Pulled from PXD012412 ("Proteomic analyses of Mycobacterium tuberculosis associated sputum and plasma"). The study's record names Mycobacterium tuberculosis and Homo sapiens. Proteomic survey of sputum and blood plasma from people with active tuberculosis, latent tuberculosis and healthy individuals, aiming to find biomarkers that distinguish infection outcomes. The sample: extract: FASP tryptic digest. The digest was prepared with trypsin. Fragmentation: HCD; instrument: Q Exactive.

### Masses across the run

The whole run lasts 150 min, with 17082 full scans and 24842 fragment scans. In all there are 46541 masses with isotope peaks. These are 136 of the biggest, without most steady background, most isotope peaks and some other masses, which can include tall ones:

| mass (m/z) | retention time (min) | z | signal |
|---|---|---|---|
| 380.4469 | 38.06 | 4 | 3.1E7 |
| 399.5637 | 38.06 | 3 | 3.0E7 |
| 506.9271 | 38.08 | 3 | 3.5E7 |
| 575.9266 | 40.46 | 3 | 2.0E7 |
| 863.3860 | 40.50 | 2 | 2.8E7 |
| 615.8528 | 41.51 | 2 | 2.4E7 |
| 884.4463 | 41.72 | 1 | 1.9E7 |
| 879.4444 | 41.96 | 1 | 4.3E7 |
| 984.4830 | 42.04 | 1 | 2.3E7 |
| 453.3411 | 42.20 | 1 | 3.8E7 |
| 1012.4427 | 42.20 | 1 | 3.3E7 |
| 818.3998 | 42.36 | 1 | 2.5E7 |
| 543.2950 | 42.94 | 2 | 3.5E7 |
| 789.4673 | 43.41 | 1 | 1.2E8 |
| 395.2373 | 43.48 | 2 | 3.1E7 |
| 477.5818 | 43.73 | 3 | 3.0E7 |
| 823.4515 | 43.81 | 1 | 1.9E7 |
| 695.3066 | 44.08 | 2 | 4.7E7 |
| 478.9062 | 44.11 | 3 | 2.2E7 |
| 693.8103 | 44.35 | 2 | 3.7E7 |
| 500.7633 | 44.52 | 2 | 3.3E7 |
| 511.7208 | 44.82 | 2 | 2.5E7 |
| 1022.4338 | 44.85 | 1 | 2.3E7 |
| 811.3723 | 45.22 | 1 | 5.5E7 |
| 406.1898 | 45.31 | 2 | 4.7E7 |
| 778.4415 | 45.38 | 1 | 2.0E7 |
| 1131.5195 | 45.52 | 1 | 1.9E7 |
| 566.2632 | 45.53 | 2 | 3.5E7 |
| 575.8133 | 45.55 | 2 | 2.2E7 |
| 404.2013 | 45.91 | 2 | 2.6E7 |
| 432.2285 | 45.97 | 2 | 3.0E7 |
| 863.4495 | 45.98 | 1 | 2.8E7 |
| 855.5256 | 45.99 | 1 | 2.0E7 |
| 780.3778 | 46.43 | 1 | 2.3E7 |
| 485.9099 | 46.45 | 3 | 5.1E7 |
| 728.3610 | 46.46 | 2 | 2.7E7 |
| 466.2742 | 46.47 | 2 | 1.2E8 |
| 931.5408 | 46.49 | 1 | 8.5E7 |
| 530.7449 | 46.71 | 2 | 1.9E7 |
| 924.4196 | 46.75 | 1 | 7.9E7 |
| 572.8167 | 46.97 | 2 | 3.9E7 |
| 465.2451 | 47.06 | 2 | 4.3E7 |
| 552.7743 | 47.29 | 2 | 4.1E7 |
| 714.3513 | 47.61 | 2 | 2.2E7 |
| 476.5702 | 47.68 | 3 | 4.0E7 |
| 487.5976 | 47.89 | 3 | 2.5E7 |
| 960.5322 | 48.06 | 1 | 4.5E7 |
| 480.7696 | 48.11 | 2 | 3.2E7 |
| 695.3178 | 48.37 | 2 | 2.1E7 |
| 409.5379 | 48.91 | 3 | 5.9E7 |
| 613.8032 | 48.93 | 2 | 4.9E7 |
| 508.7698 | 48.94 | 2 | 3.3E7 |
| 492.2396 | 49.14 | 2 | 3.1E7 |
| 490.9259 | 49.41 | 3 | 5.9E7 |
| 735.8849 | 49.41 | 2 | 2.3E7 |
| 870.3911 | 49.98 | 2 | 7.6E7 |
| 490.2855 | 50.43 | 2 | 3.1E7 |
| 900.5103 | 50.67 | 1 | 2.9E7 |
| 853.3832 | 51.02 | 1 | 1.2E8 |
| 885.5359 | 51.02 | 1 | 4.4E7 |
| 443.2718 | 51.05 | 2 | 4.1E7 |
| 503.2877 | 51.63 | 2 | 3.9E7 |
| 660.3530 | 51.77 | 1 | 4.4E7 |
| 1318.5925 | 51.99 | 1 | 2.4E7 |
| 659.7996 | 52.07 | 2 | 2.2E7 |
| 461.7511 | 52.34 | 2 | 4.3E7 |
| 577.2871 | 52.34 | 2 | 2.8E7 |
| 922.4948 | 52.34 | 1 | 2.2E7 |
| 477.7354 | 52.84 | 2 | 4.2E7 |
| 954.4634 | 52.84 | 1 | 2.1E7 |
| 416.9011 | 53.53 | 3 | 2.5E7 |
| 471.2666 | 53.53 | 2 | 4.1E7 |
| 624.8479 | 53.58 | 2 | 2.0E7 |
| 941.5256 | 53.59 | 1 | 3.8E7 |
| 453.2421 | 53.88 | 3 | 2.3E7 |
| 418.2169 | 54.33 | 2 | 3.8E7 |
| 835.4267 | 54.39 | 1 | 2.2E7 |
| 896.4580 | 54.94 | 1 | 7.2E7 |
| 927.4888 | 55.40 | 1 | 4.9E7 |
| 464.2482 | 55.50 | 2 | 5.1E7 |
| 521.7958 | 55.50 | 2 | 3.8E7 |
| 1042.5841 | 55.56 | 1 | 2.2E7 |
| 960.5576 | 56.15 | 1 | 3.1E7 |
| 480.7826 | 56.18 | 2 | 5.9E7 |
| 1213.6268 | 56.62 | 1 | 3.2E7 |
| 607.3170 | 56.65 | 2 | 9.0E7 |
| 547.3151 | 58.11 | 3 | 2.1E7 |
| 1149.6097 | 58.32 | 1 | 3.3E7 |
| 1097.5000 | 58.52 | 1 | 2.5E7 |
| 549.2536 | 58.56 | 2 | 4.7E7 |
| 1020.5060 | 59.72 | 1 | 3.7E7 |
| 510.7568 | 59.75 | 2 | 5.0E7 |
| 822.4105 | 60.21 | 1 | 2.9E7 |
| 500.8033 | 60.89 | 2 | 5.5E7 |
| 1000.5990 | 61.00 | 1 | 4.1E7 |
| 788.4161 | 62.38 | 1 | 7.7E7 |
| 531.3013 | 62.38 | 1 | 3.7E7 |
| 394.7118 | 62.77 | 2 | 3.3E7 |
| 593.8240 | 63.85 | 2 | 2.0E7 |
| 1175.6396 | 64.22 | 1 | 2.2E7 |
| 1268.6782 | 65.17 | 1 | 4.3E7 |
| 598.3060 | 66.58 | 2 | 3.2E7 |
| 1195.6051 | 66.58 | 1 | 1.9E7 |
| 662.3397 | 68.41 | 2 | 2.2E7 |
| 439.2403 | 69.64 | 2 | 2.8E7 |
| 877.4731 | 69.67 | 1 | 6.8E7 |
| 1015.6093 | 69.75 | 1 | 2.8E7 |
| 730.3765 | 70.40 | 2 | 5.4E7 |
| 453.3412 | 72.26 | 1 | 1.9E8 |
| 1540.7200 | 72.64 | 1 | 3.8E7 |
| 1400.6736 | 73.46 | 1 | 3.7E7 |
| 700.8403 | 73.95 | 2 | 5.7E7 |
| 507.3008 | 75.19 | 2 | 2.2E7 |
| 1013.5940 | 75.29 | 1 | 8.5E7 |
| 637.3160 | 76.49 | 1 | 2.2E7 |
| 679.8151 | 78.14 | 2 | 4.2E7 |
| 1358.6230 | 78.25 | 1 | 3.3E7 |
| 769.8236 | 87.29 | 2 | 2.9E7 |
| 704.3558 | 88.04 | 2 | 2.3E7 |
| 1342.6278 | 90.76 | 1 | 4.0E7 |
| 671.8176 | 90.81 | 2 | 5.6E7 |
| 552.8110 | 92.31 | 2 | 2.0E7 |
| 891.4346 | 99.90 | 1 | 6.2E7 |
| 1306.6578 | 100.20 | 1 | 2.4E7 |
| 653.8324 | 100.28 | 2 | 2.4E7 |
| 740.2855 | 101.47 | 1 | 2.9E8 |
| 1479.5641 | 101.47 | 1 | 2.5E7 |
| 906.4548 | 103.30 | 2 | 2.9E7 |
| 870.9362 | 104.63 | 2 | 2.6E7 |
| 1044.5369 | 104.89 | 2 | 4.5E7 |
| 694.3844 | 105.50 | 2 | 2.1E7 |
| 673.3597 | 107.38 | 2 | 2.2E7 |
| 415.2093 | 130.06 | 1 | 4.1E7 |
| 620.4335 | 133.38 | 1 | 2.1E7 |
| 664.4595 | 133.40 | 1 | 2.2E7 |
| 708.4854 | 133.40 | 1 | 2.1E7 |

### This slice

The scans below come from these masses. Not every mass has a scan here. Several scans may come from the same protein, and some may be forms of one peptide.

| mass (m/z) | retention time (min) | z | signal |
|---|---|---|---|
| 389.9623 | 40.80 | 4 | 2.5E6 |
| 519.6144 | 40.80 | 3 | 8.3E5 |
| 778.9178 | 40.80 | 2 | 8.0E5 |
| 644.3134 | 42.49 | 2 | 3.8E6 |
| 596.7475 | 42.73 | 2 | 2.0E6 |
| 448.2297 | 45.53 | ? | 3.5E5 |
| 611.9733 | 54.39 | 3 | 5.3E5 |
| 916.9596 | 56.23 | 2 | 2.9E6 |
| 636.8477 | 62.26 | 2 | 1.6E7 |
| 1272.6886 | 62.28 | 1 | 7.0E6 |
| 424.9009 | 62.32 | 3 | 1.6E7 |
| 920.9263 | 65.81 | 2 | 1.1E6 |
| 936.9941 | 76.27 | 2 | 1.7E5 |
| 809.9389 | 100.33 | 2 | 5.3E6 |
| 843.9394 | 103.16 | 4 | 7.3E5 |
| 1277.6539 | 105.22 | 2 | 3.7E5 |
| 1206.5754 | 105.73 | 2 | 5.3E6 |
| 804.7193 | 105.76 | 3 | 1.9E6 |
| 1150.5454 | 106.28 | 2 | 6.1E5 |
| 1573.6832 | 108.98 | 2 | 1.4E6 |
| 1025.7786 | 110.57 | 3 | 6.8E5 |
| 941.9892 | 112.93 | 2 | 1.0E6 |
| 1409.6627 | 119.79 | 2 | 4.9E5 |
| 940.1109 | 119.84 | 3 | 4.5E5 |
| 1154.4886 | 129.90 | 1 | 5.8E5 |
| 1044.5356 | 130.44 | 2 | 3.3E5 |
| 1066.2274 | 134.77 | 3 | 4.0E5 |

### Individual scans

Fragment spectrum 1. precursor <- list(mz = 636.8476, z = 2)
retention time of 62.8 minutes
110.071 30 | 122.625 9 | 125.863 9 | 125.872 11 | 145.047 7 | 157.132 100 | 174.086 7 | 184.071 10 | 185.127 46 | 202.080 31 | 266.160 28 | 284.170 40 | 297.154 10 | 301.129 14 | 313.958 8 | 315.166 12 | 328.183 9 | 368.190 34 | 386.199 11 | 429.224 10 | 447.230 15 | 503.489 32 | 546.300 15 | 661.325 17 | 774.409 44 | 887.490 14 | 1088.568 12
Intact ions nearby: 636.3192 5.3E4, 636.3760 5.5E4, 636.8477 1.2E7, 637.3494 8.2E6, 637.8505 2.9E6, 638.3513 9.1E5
Peptide call: ALNSIIDVYHK
Match confidence: confident, 99%
Protein: Protein S100-A8 (S100A8, P05109)
Ion assignments: y2 (284.17); y3 (447.23); y4 (546.30); y5 (661.33); y6 (774.41); y7 (887.49); y9 (1088.57); b2 (185.13); b4 (386.20); y2-H2O (266.16); y3-H2O (429.22); b4-H2O (368.19); a2 (157.13); internal-NS-CO (174.09); internal-NS-H2O (184.07); internal-NS (202.08); internal-LNS-H2O (297.15); internal-YH (301.13); internal-LNS (315.17); internal-IDV (328.18); H immonium (110.07)

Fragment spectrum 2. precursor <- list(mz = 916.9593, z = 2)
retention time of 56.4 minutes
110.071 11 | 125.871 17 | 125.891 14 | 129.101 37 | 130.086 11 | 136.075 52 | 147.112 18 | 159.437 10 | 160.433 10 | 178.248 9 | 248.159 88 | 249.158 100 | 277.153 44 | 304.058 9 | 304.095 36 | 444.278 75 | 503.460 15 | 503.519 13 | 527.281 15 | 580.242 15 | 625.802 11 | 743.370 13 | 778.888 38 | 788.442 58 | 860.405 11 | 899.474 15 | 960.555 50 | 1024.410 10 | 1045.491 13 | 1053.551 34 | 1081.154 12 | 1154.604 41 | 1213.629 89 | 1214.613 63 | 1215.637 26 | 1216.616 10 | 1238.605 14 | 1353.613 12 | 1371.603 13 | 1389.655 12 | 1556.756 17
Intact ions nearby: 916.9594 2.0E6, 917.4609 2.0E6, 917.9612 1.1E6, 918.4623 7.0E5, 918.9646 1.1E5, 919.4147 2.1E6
Peptide call: unassigned

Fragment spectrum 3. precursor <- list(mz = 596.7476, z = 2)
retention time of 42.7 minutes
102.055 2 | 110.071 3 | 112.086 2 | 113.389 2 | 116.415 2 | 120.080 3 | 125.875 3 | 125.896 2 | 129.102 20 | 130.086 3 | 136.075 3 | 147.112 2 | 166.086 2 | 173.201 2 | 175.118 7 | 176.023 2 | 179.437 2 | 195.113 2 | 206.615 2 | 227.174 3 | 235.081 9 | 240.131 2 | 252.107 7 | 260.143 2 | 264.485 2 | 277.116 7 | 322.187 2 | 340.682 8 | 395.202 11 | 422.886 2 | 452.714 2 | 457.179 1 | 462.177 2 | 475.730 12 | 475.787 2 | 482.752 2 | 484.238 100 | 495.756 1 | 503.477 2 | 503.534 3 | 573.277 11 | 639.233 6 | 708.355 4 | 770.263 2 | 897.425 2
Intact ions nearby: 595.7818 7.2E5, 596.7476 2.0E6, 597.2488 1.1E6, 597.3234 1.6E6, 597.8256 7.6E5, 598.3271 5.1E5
Peptide call: NHEEEMKEF
Match confidence: tentative, 60%
Protein: Keratin, type I cytoskeletal 13 (KRT13, P13646) (or a close relative), a common contaminant, if the peptide is right
Ion assignments: y1 (166.09); b2 (252.11); b5 (639.23); b6 (770.26); y2-H2O (277.12); b2-NH3 (235.08); E immonium (102.06); H immonium (110.07); F immonium (120.08)

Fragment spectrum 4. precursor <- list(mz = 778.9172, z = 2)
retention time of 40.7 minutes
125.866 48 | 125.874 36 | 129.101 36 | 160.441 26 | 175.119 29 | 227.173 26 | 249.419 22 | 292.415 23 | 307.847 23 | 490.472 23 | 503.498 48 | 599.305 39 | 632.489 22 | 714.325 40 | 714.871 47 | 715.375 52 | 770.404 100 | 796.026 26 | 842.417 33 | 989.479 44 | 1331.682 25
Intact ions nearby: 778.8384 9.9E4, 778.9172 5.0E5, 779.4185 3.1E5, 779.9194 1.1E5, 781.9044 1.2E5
Peptide call: KPVDKFKDCHLAR
Match confidence: confident, 99%
Protein: Lactotransferrin (LTF, P02788)
Ion assignments: y1 (175.12); y5 (599.31); y6 (714.33); y7 (842.42); y8 (989.48); y11 (1331.68); y12^2+ (714.87); prec-NH3^2+ (770.40); y12^2+ isotope (715.38)

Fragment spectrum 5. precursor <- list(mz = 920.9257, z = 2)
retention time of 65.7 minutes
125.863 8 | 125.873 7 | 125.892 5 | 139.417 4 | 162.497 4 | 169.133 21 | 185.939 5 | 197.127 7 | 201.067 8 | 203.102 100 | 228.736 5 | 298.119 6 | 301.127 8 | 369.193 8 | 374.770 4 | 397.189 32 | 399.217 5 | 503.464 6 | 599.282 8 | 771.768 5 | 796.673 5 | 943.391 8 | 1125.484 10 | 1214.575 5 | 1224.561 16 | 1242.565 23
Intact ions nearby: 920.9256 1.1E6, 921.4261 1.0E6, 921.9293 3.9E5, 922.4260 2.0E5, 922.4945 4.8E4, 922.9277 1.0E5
Peptide call: HYTNPSQDVTVPCPVPS
Match confidence: fairly confident, 90%
Protein: Immunoglobulin heavy constant alpha 1 (IGHA1, P01876)
Ion assignments: y2 (203.10); y4 (399.22); y6 (599.28); b2 (301.13); b8 (943.39); b11 (1242.57); b10-H2O (1125.48); b11-H2O (1224.56); a11 (1214.58); internal-VP-CO (169.13); internal-VP (197.13); internal-PC (201.07); internal-PCP (298.12); internal-VPCP (397.19)

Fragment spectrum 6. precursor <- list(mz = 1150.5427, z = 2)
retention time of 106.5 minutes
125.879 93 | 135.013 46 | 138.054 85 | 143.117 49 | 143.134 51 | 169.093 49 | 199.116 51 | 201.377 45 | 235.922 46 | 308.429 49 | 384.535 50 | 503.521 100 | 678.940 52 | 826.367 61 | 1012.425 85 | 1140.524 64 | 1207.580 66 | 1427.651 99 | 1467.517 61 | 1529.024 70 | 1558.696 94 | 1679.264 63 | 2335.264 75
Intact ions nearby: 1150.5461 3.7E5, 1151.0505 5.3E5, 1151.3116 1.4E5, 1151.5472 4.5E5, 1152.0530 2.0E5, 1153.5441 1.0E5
Peptide call: GISLANWMCLAKWESGYNTR
Match confidence: tentative, 60%
Protein: Lysozyme C (LYZ, P61626), if the peptide is right
Ion assignments: y7 (826.37); y9 (1140.52); y12 (1427.65); y13 (1558.70); a2 (143.12)

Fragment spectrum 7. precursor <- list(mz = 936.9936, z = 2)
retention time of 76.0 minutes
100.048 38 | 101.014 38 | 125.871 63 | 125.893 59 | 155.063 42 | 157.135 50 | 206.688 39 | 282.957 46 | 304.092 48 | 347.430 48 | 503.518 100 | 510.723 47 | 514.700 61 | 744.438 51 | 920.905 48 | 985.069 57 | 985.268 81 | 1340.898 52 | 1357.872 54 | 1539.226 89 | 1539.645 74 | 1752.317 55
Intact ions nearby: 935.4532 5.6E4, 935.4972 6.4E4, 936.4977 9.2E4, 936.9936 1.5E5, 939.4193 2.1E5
Peptide call: none found

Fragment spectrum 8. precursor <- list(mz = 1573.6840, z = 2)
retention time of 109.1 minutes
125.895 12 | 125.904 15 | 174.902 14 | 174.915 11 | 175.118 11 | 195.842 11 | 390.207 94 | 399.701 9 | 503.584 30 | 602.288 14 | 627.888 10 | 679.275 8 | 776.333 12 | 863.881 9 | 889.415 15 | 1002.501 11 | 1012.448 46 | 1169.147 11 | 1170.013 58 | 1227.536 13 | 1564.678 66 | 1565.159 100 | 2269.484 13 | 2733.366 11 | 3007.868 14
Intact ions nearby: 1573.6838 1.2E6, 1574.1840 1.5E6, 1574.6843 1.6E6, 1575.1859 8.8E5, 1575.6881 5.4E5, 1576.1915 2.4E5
Peptide call: ESTVFEDLSDEAERDEYELLC[Propionamide]PDNTR
Match confidence: tentative, 40%
Protein: Lactotransferrin (LTF, P02788), if the peptide is right
Ion assignments: y1 (175.12); y3 (390.21); y5 (602.29); y6 (776.33); y7 (889.42); y8 (1002.50); y16^2+ (1012.45); y19^2+ (1170.01); y20^2+ (1227.54); prec-H2O^2+ (1564.68); prec-NH3^2+ (1565.16)

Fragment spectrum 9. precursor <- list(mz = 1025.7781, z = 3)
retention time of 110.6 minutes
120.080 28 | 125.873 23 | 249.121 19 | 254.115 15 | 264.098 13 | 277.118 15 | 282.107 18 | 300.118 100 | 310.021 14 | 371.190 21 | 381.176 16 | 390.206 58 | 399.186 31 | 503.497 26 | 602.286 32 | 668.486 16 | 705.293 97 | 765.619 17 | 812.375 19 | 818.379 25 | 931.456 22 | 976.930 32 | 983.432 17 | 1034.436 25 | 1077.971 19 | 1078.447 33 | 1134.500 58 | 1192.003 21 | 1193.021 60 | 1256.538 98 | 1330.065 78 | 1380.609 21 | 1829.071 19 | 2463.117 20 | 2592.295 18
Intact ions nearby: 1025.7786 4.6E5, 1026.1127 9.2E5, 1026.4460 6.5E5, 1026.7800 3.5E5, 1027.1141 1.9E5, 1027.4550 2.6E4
Peptide call: ESTVFEDLSDEAERDEYELLCPDNTR
Match confidence: confident, 99%
Protein: Lactotransferrin (LTF, P02788)
Ion assignments: y3 (390.21); y5 (602.29); y6 (705.29); y7 (818.38); y8 (931.46); y13^2+ (812.38); y16^2+ (976.93); y17^2+ (1034.44); y18^2+ (1077.97); y19^2+ (1134.50); y20^2+ (1192.00); y21^2+ (1256.54); y22^2+ (1330.07); b3-H2O (300.12); b4-H2O (399.19); internal-FE-CO (249.12); internal-FE (277.12); F immonium (120.08)

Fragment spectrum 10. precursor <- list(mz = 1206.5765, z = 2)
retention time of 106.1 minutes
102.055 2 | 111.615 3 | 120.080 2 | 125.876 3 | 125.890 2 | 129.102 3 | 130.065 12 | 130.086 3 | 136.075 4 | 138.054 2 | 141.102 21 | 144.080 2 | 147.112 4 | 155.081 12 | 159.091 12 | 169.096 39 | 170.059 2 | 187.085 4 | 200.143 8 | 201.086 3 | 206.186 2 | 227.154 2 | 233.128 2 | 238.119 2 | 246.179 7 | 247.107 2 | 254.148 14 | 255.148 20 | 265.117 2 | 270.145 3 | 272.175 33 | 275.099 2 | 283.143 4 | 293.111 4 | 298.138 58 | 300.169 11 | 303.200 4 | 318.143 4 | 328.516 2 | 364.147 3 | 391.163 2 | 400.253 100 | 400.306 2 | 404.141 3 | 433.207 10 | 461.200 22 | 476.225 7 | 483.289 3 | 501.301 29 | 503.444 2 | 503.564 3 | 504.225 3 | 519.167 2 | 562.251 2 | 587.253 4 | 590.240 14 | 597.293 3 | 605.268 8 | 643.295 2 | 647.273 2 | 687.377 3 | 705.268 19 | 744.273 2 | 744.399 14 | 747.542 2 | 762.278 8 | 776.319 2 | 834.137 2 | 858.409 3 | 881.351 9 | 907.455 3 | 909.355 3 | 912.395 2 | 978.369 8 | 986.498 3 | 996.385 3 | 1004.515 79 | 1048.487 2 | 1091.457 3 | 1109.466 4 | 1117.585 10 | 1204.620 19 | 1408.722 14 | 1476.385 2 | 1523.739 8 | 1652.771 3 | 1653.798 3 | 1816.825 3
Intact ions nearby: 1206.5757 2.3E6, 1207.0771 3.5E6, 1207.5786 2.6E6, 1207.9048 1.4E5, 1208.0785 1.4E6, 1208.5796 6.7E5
Peptide call: WLPAEYEDGFSLPYGWTPGVK
Match confidence: confident, 99%
Protein: Myeloperoxidase (MPO, P05164)
Ion assignments: y1 (147.11); y2 (246.18); y3 (303.20); y4 (400.25); y5 (501.30); y6 (687.38); y7 (744.40); y8 (907.46); y9 (1004.52); y10 (1117.59); y11 (1204.62); y13 (1408.72); y14 (1523.74); y15 (1652.77); b2 (300.17); b5 (597.29); y1-H2O (129.10); y1-NH3 (130.09); y5-H2O (483.29); y9-H2O (986.50); y19-NH3^2+ (1048.49); a2 (272.18); internal-PA-CO (141.10); internal-PG (155.08); internal-PA (169.10); internal-AE (201.09); internal-PGV (254.15); internal-EY-CO (265.12); internal-EY-H2O (275.10); internal-EY (293.11); internal-PAE (298.14); internal-PYG (318.14); internal-AEY (364.15); internal-PAEY (461.20); internal-PAEYE (590.24); internal-PYGWT (605.27); internal-PAEYED (705.27); E immonium (102.06); F immonium (120.08); Y immonium (136.08); W immonium (159.09)

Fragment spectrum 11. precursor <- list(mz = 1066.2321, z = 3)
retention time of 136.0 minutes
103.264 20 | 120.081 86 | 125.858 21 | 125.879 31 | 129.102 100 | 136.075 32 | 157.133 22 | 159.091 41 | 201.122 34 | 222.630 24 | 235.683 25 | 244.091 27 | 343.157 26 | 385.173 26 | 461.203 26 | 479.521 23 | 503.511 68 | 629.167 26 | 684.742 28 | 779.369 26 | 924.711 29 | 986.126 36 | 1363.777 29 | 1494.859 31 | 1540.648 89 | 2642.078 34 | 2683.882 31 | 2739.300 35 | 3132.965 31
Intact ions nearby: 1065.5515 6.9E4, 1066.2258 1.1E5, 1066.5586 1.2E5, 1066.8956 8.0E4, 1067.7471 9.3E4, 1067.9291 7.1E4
Peptide call: GADVWFKELDINTDGAVNFQEFLILVIK at M+2
Match confidence: tentative, 60%
Protein: Protein S100-A8 (S100A8, P05109), if the peptide is right
Ion assignments: y11 (1363.78); b3 (244.09); b4 (343.16); y1-H2O (129.10); F immonium (120.08); W immonium (159.09)

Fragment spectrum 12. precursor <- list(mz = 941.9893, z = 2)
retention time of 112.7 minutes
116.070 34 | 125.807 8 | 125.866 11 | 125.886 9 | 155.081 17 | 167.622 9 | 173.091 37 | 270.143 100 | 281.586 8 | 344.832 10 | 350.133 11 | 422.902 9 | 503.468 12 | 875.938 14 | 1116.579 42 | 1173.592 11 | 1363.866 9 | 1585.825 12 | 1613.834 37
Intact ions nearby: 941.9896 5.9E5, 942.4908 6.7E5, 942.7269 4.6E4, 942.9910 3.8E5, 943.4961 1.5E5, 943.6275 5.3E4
Peptide call: VALFRDWIDGVLNNPGP
Match confidence: fairly confident, 90%
Protein: Azurocidin (AZU1, P20160)
Ion assignments: y1 (116.07); y2 (173.09); y3 (270.14); b9 (1116.58); b10 (1173.59); b14 (1613.83); y2-H2O (155.08); b16-NH3^2+ (875.94)

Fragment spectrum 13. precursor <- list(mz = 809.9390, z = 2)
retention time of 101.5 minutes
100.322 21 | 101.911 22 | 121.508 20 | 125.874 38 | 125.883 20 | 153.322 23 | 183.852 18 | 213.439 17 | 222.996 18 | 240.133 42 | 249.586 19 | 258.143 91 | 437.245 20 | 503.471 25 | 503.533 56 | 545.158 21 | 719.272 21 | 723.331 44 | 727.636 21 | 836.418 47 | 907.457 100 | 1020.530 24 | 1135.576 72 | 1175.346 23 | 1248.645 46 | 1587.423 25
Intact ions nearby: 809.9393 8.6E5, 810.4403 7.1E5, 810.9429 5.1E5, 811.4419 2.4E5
Peptide call: LDLEKIALEYIVPC
Match confidence: doubtful, 35%
Protein: Prolyl hydroxylase EGLN3 (EGLN3, Q9H6Z9), if the peptide is right
Ion assignments: y6 (723.33); y7 (836.42); y8 (907.46); y9 (1020.53)

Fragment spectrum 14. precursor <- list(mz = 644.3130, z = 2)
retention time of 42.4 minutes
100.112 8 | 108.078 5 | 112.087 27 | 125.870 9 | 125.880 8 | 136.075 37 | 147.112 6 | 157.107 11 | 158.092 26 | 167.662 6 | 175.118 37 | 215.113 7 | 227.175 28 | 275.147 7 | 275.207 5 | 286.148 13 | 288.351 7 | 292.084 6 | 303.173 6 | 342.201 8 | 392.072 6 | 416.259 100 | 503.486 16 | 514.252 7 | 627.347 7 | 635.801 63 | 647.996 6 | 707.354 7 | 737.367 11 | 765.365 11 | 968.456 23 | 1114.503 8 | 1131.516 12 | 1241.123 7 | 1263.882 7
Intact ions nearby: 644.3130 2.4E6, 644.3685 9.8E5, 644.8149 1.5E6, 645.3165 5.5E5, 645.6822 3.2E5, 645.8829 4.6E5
Peptide call: RYGTC[Propionamide]IYQGR
Match confidence: doubtful, 35%
Protein: Neutrophil defensin 3 (DEFA3, P59666) (or a close relative), if the peptide is right
Ion assignments: y1 (175.12); y8 (968.46); y9 (1131.52); b6 (765.37); y1-H2O (157.11); y1-NH3 (158.09); y2-NH3 (215.11); y9-NH3 (1114.50); prec-NH3^2+ (635.80); R-NH3 immonium (112.09); Y immonium (136.08)

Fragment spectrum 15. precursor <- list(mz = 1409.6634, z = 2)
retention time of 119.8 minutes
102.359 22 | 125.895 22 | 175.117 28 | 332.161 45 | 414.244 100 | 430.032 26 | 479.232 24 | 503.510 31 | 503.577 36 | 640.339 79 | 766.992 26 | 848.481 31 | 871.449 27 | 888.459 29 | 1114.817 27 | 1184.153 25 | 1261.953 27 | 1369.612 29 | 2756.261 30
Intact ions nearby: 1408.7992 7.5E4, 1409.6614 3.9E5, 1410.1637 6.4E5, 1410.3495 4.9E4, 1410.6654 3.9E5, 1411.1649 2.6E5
Peptide call: SLMFMQWGQLLDHDLDFTPEPAAR
Match confidence: fairly confident, 90%
Protein: Myeloperoxidase (MPO, P05164)
Ion assignments: y1 (175.12); y4 (414.24); y6 (640.34); y8 (888.46); b3 (332.16); b4 (479.23)

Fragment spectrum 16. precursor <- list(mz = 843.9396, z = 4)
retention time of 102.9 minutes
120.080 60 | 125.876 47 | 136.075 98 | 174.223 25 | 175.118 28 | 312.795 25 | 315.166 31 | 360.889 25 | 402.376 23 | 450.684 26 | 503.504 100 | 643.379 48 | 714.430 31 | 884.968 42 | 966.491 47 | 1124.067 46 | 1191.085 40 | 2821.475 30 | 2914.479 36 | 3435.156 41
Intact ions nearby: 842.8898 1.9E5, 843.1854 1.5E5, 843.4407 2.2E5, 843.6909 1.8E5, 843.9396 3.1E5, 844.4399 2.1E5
Peptide call: DSAIGFSRVPPRIDSGLYLGSGYFTAIQNLR at M+2
Match confidence: tentative, 60%
Protein: Lactotransferrin (LTF, P02788), if the peptide is right
Ion assignments: y1 (175.12); y5 (643.38); y6 (714.43); b17^2+ (884.97); b18^2+ (966.49); internal-LGSG (315.17); F immonium (120.08); Y immonium (136.08)

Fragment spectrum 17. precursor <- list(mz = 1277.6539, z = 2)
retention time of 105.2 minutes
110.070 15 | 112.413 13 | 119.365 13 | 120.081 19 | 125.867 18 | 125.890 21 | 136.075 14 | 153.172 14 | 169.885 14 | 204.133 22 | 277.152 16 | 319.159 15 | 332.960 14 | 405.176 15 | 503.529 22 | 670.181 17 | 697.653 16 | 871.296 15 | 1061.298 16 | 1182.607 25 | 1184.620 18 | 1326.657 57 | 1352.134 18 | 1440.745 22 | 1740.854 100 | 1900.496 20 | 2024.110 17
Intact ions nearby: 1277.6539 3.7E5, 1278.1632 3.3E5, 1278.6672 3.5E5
Peptide call: no confident match

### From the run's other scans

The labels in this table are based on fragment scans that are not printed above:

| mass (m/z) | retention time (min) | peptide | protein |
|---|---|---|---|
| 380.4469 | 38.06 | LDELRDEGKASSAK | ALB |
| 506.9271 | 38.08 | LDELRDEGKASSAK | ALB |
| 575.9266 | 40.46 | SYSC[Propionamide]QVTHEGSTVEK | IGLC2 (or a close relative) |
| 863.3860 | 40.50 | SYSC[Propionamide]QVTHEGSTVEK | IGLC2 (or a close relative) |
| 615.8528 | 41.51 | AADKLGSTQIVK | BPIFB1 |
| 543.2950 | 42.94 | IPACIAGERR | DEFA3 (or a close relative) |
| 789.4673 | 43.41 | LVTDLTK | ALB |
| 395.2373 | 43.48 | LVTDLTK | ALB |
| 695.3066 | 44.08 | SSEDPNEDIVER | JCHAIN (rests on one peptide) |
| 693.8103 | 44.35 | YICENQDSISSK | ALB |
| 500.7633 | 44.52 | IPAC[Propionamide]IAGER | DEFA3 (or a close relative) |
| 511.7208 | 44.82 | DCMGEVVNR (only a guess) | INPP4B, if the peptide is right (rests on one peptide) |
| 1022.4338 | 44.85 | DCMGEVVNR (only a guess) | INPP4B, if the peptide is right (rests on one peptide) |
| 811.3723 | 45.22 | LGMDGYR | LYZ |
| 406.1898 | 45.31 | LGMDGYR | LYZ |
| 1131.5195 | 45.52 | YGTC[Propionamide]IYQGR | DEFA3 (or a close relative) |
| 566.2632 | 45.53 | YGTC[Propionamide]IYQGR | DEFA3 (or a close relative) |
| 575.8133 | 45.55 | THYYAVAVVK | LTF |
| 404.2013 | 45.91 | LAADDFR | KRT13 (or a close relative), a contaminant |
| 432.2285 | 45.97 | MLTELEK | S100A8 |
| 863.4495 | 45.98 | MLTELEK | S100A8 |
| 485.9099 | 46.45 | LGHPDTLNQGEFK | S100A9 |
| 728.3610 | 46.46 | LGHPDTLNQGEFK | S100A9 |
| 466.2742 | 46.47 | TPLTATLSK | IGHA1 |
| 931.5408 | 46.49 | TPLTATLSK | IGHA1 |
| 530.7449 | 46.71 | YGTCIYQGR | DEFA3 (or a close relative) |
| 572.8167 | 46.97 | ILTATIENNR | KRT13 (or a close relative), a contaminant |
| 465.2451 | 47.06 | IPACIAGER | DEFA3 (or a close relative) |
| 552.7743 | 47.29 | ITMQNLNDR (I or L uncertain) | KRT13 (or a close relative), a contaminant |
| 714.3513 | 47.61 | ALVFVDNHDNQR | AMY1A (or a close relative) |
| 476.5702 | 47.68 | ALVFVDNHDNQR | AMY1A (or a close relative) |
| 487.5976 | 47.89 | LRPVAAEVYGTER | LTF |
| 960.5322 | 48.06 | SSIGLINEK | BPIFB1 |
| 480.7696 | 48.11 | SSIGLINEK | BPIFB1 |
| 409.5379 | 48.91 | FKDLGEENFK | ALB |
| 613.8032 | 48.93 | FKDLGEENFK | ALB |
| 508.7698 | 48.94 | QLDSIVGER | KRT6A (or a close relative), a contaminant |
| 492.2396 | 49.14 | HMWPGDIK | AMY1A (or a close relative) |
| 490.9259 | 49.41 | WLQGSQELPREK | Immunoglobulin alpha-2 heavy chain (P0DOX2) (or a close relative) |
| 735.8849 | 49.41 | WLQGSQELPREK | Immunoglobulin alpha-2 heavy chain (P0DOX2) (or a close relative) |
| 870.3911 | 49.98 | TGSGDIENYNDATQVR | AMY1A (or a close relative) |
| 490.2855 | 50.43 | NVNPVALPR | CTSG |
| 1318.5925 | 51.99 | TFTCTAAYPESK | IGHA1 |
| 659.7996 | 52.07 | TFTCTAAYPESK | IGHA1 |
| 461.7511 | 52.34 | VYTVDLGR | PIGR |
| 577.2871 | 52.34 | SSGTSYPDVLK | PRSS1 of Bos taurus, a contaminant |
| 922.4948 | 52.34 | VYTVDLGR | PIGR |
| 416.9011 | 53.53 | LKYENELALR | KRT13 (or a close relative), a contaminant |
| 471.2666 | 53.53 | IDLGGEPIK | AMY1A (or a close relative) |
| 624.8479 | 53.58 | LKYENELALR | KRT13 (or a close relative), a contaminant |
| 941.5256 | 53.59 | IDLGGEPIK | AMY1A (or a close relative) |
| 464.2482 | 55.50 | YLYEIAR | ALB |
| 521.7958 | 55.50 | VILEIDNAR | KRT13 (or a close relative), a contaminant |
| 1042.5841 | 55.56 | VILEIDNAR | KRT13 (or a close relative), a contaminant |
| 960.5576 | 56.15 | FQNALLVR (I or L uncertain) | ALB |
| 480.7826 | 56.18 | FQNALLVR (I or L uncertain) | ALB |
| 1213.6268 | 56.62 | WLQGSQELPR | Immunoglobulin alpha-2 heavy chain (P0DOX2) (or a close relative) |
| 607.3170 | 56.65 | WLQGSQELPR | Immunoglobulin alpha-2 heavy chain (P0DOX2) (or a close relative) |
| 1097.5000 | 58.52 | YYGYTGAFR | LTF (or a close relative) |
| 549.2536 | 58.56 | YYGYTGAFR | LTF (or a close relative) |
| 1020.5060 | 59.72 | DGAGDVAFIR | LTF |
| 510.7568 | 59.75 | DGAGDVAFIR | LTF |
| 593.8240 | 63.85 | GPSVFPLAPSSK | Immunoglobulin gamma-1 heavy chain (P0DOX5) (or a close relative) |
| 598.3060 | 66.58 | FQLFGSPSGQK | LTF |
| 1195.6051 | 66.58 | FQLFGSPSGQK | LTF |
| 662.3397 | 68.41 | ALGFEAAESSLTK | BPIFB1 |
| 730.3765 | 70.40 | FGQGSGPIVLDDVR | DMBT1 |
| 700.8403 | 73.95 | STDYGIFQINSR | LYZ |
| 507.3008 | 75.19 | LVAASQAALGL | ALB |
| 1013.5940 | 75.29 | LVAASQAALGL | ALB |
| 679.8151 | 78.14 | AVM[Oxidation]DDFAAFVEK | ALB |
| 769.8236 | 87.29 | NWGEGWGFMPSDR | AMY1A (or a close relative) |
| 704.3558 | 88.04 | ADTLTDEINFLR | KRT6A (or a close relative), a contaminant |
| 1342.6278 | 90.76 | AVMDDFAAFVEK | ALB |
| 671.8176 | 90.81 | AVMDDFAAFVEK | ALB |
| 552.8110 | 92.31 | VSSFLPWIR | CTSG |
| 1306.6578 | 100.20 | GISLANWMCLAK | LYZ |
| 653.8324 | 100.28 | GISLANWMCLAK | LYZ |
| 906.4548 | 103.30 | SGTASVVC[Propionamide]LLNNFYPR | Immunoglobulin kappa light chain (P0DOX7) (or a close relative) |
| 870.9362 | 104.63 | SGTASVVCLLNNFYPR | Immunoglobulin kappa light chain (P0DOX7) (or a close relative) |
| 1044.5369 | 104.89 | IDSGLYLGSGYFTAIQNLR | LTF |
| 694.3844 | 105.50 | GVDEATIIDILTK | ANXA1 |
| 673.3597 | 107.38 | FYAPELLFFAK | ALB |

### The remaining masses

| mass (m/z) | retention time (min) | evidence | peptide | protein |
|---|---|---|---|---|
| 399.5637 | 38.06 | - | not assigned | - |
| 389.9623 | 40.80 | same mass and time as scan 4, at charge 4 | KPVDKFKDCHLAR | LTF |
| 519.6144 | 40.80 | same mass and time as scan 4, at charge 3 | KPVDKFKDCHLAR | LTF |
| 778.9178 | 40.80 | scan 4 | KPVDKFKDCHLAR | LTF |
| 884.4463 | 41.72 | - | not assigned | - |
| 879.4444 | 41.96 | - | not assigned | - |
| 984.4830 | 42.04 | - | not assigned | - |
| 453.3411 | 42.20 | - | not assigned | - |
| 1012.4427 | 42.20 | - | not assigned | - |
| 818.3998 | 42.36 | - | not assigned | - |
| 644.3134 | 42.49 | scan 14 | RYGTC[Propionamide]IYQGR (only a guess) | DEFA3 (or a close relative), if the peptide is right |
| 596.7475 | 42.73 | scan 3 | NHEEEMKEF (uncertain) | KRT13 (or a close relative), a contaminant, if the peptide is right |
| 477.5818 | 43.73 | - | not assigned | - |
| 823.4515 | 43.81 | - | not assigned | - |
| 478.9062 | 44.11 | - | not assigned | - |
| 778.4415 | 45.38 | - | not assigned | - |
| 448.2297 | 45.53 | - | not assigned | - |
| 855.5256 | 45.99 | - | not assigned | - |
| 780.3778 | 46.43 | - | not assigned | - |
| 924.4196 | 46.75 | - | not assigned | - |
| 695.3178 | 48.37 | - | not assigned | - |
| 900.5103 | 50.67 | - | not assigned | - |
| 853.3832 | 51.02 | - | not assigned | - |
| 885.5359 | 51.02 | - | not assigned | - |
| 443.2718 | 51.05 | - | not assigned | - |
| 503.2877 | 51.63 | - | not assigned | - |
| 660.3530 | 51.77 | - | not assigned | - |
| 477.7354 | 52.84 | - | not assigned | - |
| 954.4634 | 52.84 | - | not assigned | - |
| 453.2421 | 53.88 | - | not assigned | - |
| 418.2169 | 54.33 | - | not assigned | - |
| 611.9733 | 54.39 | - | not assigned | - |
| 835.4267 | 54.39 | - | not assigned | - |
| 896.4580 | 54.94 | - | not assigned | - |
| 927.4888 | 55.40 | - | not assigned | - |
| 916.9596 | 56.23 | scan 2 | not assigned | - |
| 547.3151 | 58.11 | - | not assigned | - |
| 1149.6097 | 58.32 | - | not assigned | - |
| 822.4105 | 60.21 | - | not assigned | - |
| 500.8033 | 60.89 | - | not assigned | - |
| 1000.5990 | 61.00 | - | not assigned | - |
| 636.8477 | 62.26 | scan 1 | ALNSIIDVYHK | S100A8 |
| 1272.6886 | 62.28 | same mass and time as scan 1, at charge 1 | ALNSIIDVYHK | S100A8 |
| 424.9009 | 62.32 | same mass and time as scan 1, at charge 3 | ALNSIIDVYHK | S100A8 |
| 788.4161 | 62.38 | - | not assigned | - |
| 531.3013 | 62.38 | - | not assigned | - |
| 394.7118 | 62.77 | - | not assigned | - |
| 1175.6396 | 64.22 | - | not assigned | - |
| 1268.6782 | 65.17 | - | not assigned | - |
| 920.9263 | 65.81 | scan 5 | HYTNPSQDVTVPCPVPS | IGHA1 |
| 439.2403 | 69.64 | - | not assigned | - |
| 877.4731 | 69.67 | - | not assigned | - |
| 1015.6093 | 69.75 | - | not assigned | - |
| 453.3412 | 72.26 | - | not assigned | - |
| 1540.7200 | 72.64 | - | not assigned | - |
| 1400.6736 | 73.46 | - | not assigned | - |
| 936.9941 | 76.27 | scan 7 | not assigned | - |
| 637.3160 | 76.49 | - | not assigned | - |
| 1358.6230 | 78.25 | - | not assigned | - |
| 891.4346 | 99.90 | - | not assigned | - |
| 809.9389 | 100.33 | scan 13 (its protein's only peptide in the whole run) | LDLEKIALEYIVPC (only a guess) | EGLN3, if the peptide is right (rests on one peptide) |
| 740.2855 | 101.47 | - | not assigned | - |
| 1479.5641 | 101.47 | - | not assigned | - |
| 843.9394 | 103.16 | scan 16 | DSAIGFSRVPPRIDSGLYLGSGYFTAIQNLR at M+2 (uncertain) | LTF, if the peptide is right |
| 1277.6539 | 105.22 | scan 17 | not assigned | - |
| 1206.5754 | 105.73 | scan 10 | WLPAEYEDGFSLPYGWTPGVK | MPO |
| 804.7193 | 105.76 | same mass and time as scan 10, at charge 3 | WLPAEYEDGFSLPYGWTPGVK | MPO |
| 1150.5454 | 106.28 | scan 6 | GISLANWMCLAKWESGYNTR (uncertain) | LYZ, if the peptide is right |
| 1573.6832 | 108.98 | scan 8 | ESTVFEDLSDEAERDEYELLC[Propionamide]PDNTR (only a guess) | LTF, if the peptide is right |
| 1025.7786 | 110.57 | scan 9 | ESTVFEDLSDEAERDEYELLCPDNTR | LTF |
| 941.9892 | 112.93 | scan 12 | VALFRDWIDGVLNNPGP | AZU1 |
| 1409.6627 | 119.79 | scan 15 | SLMFMQWGQLLDHDLDFTPEPAAR | MPO |
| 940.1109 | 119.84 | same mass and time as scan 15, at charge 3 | SLMFMQWGQLLDHDLDFTPEPAAR | MPO |
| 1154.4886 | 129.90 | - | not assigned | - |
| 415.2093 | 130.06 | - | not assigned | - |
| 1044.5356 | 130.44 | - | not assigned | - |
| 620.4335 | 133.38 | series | probably a PEG-type polymer or detergent, in a series 44.026 Da apart in neutral mass | - |
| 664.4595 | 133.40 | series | probably a PEG-type polymer or detergent, in a series 44.026 Da apart in neutral mass | - |
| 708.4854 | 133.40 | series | probably a PEG-type polymer or detergent, in a series 44.026 Da apart in neutral mass | - |
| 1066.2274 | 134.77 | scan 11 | GADVWFKELDINTDGAVNFQEFLILVIK at M+2 (uncertain) | S100A8, if the peptide is right |

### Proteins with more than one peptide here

- Scans 4 and 9: 2 peptides of Lactotransferrin (LTF, P02788). These scans cover residues 230-268 of its 710 residues. Scans 8 and 16 may belong here too.
- Scans 10 and 15: 2 peptides of Myeloperoxidase (MPO, P05164). These scans cover residues 198-218 and 249-272 of its 745 residues.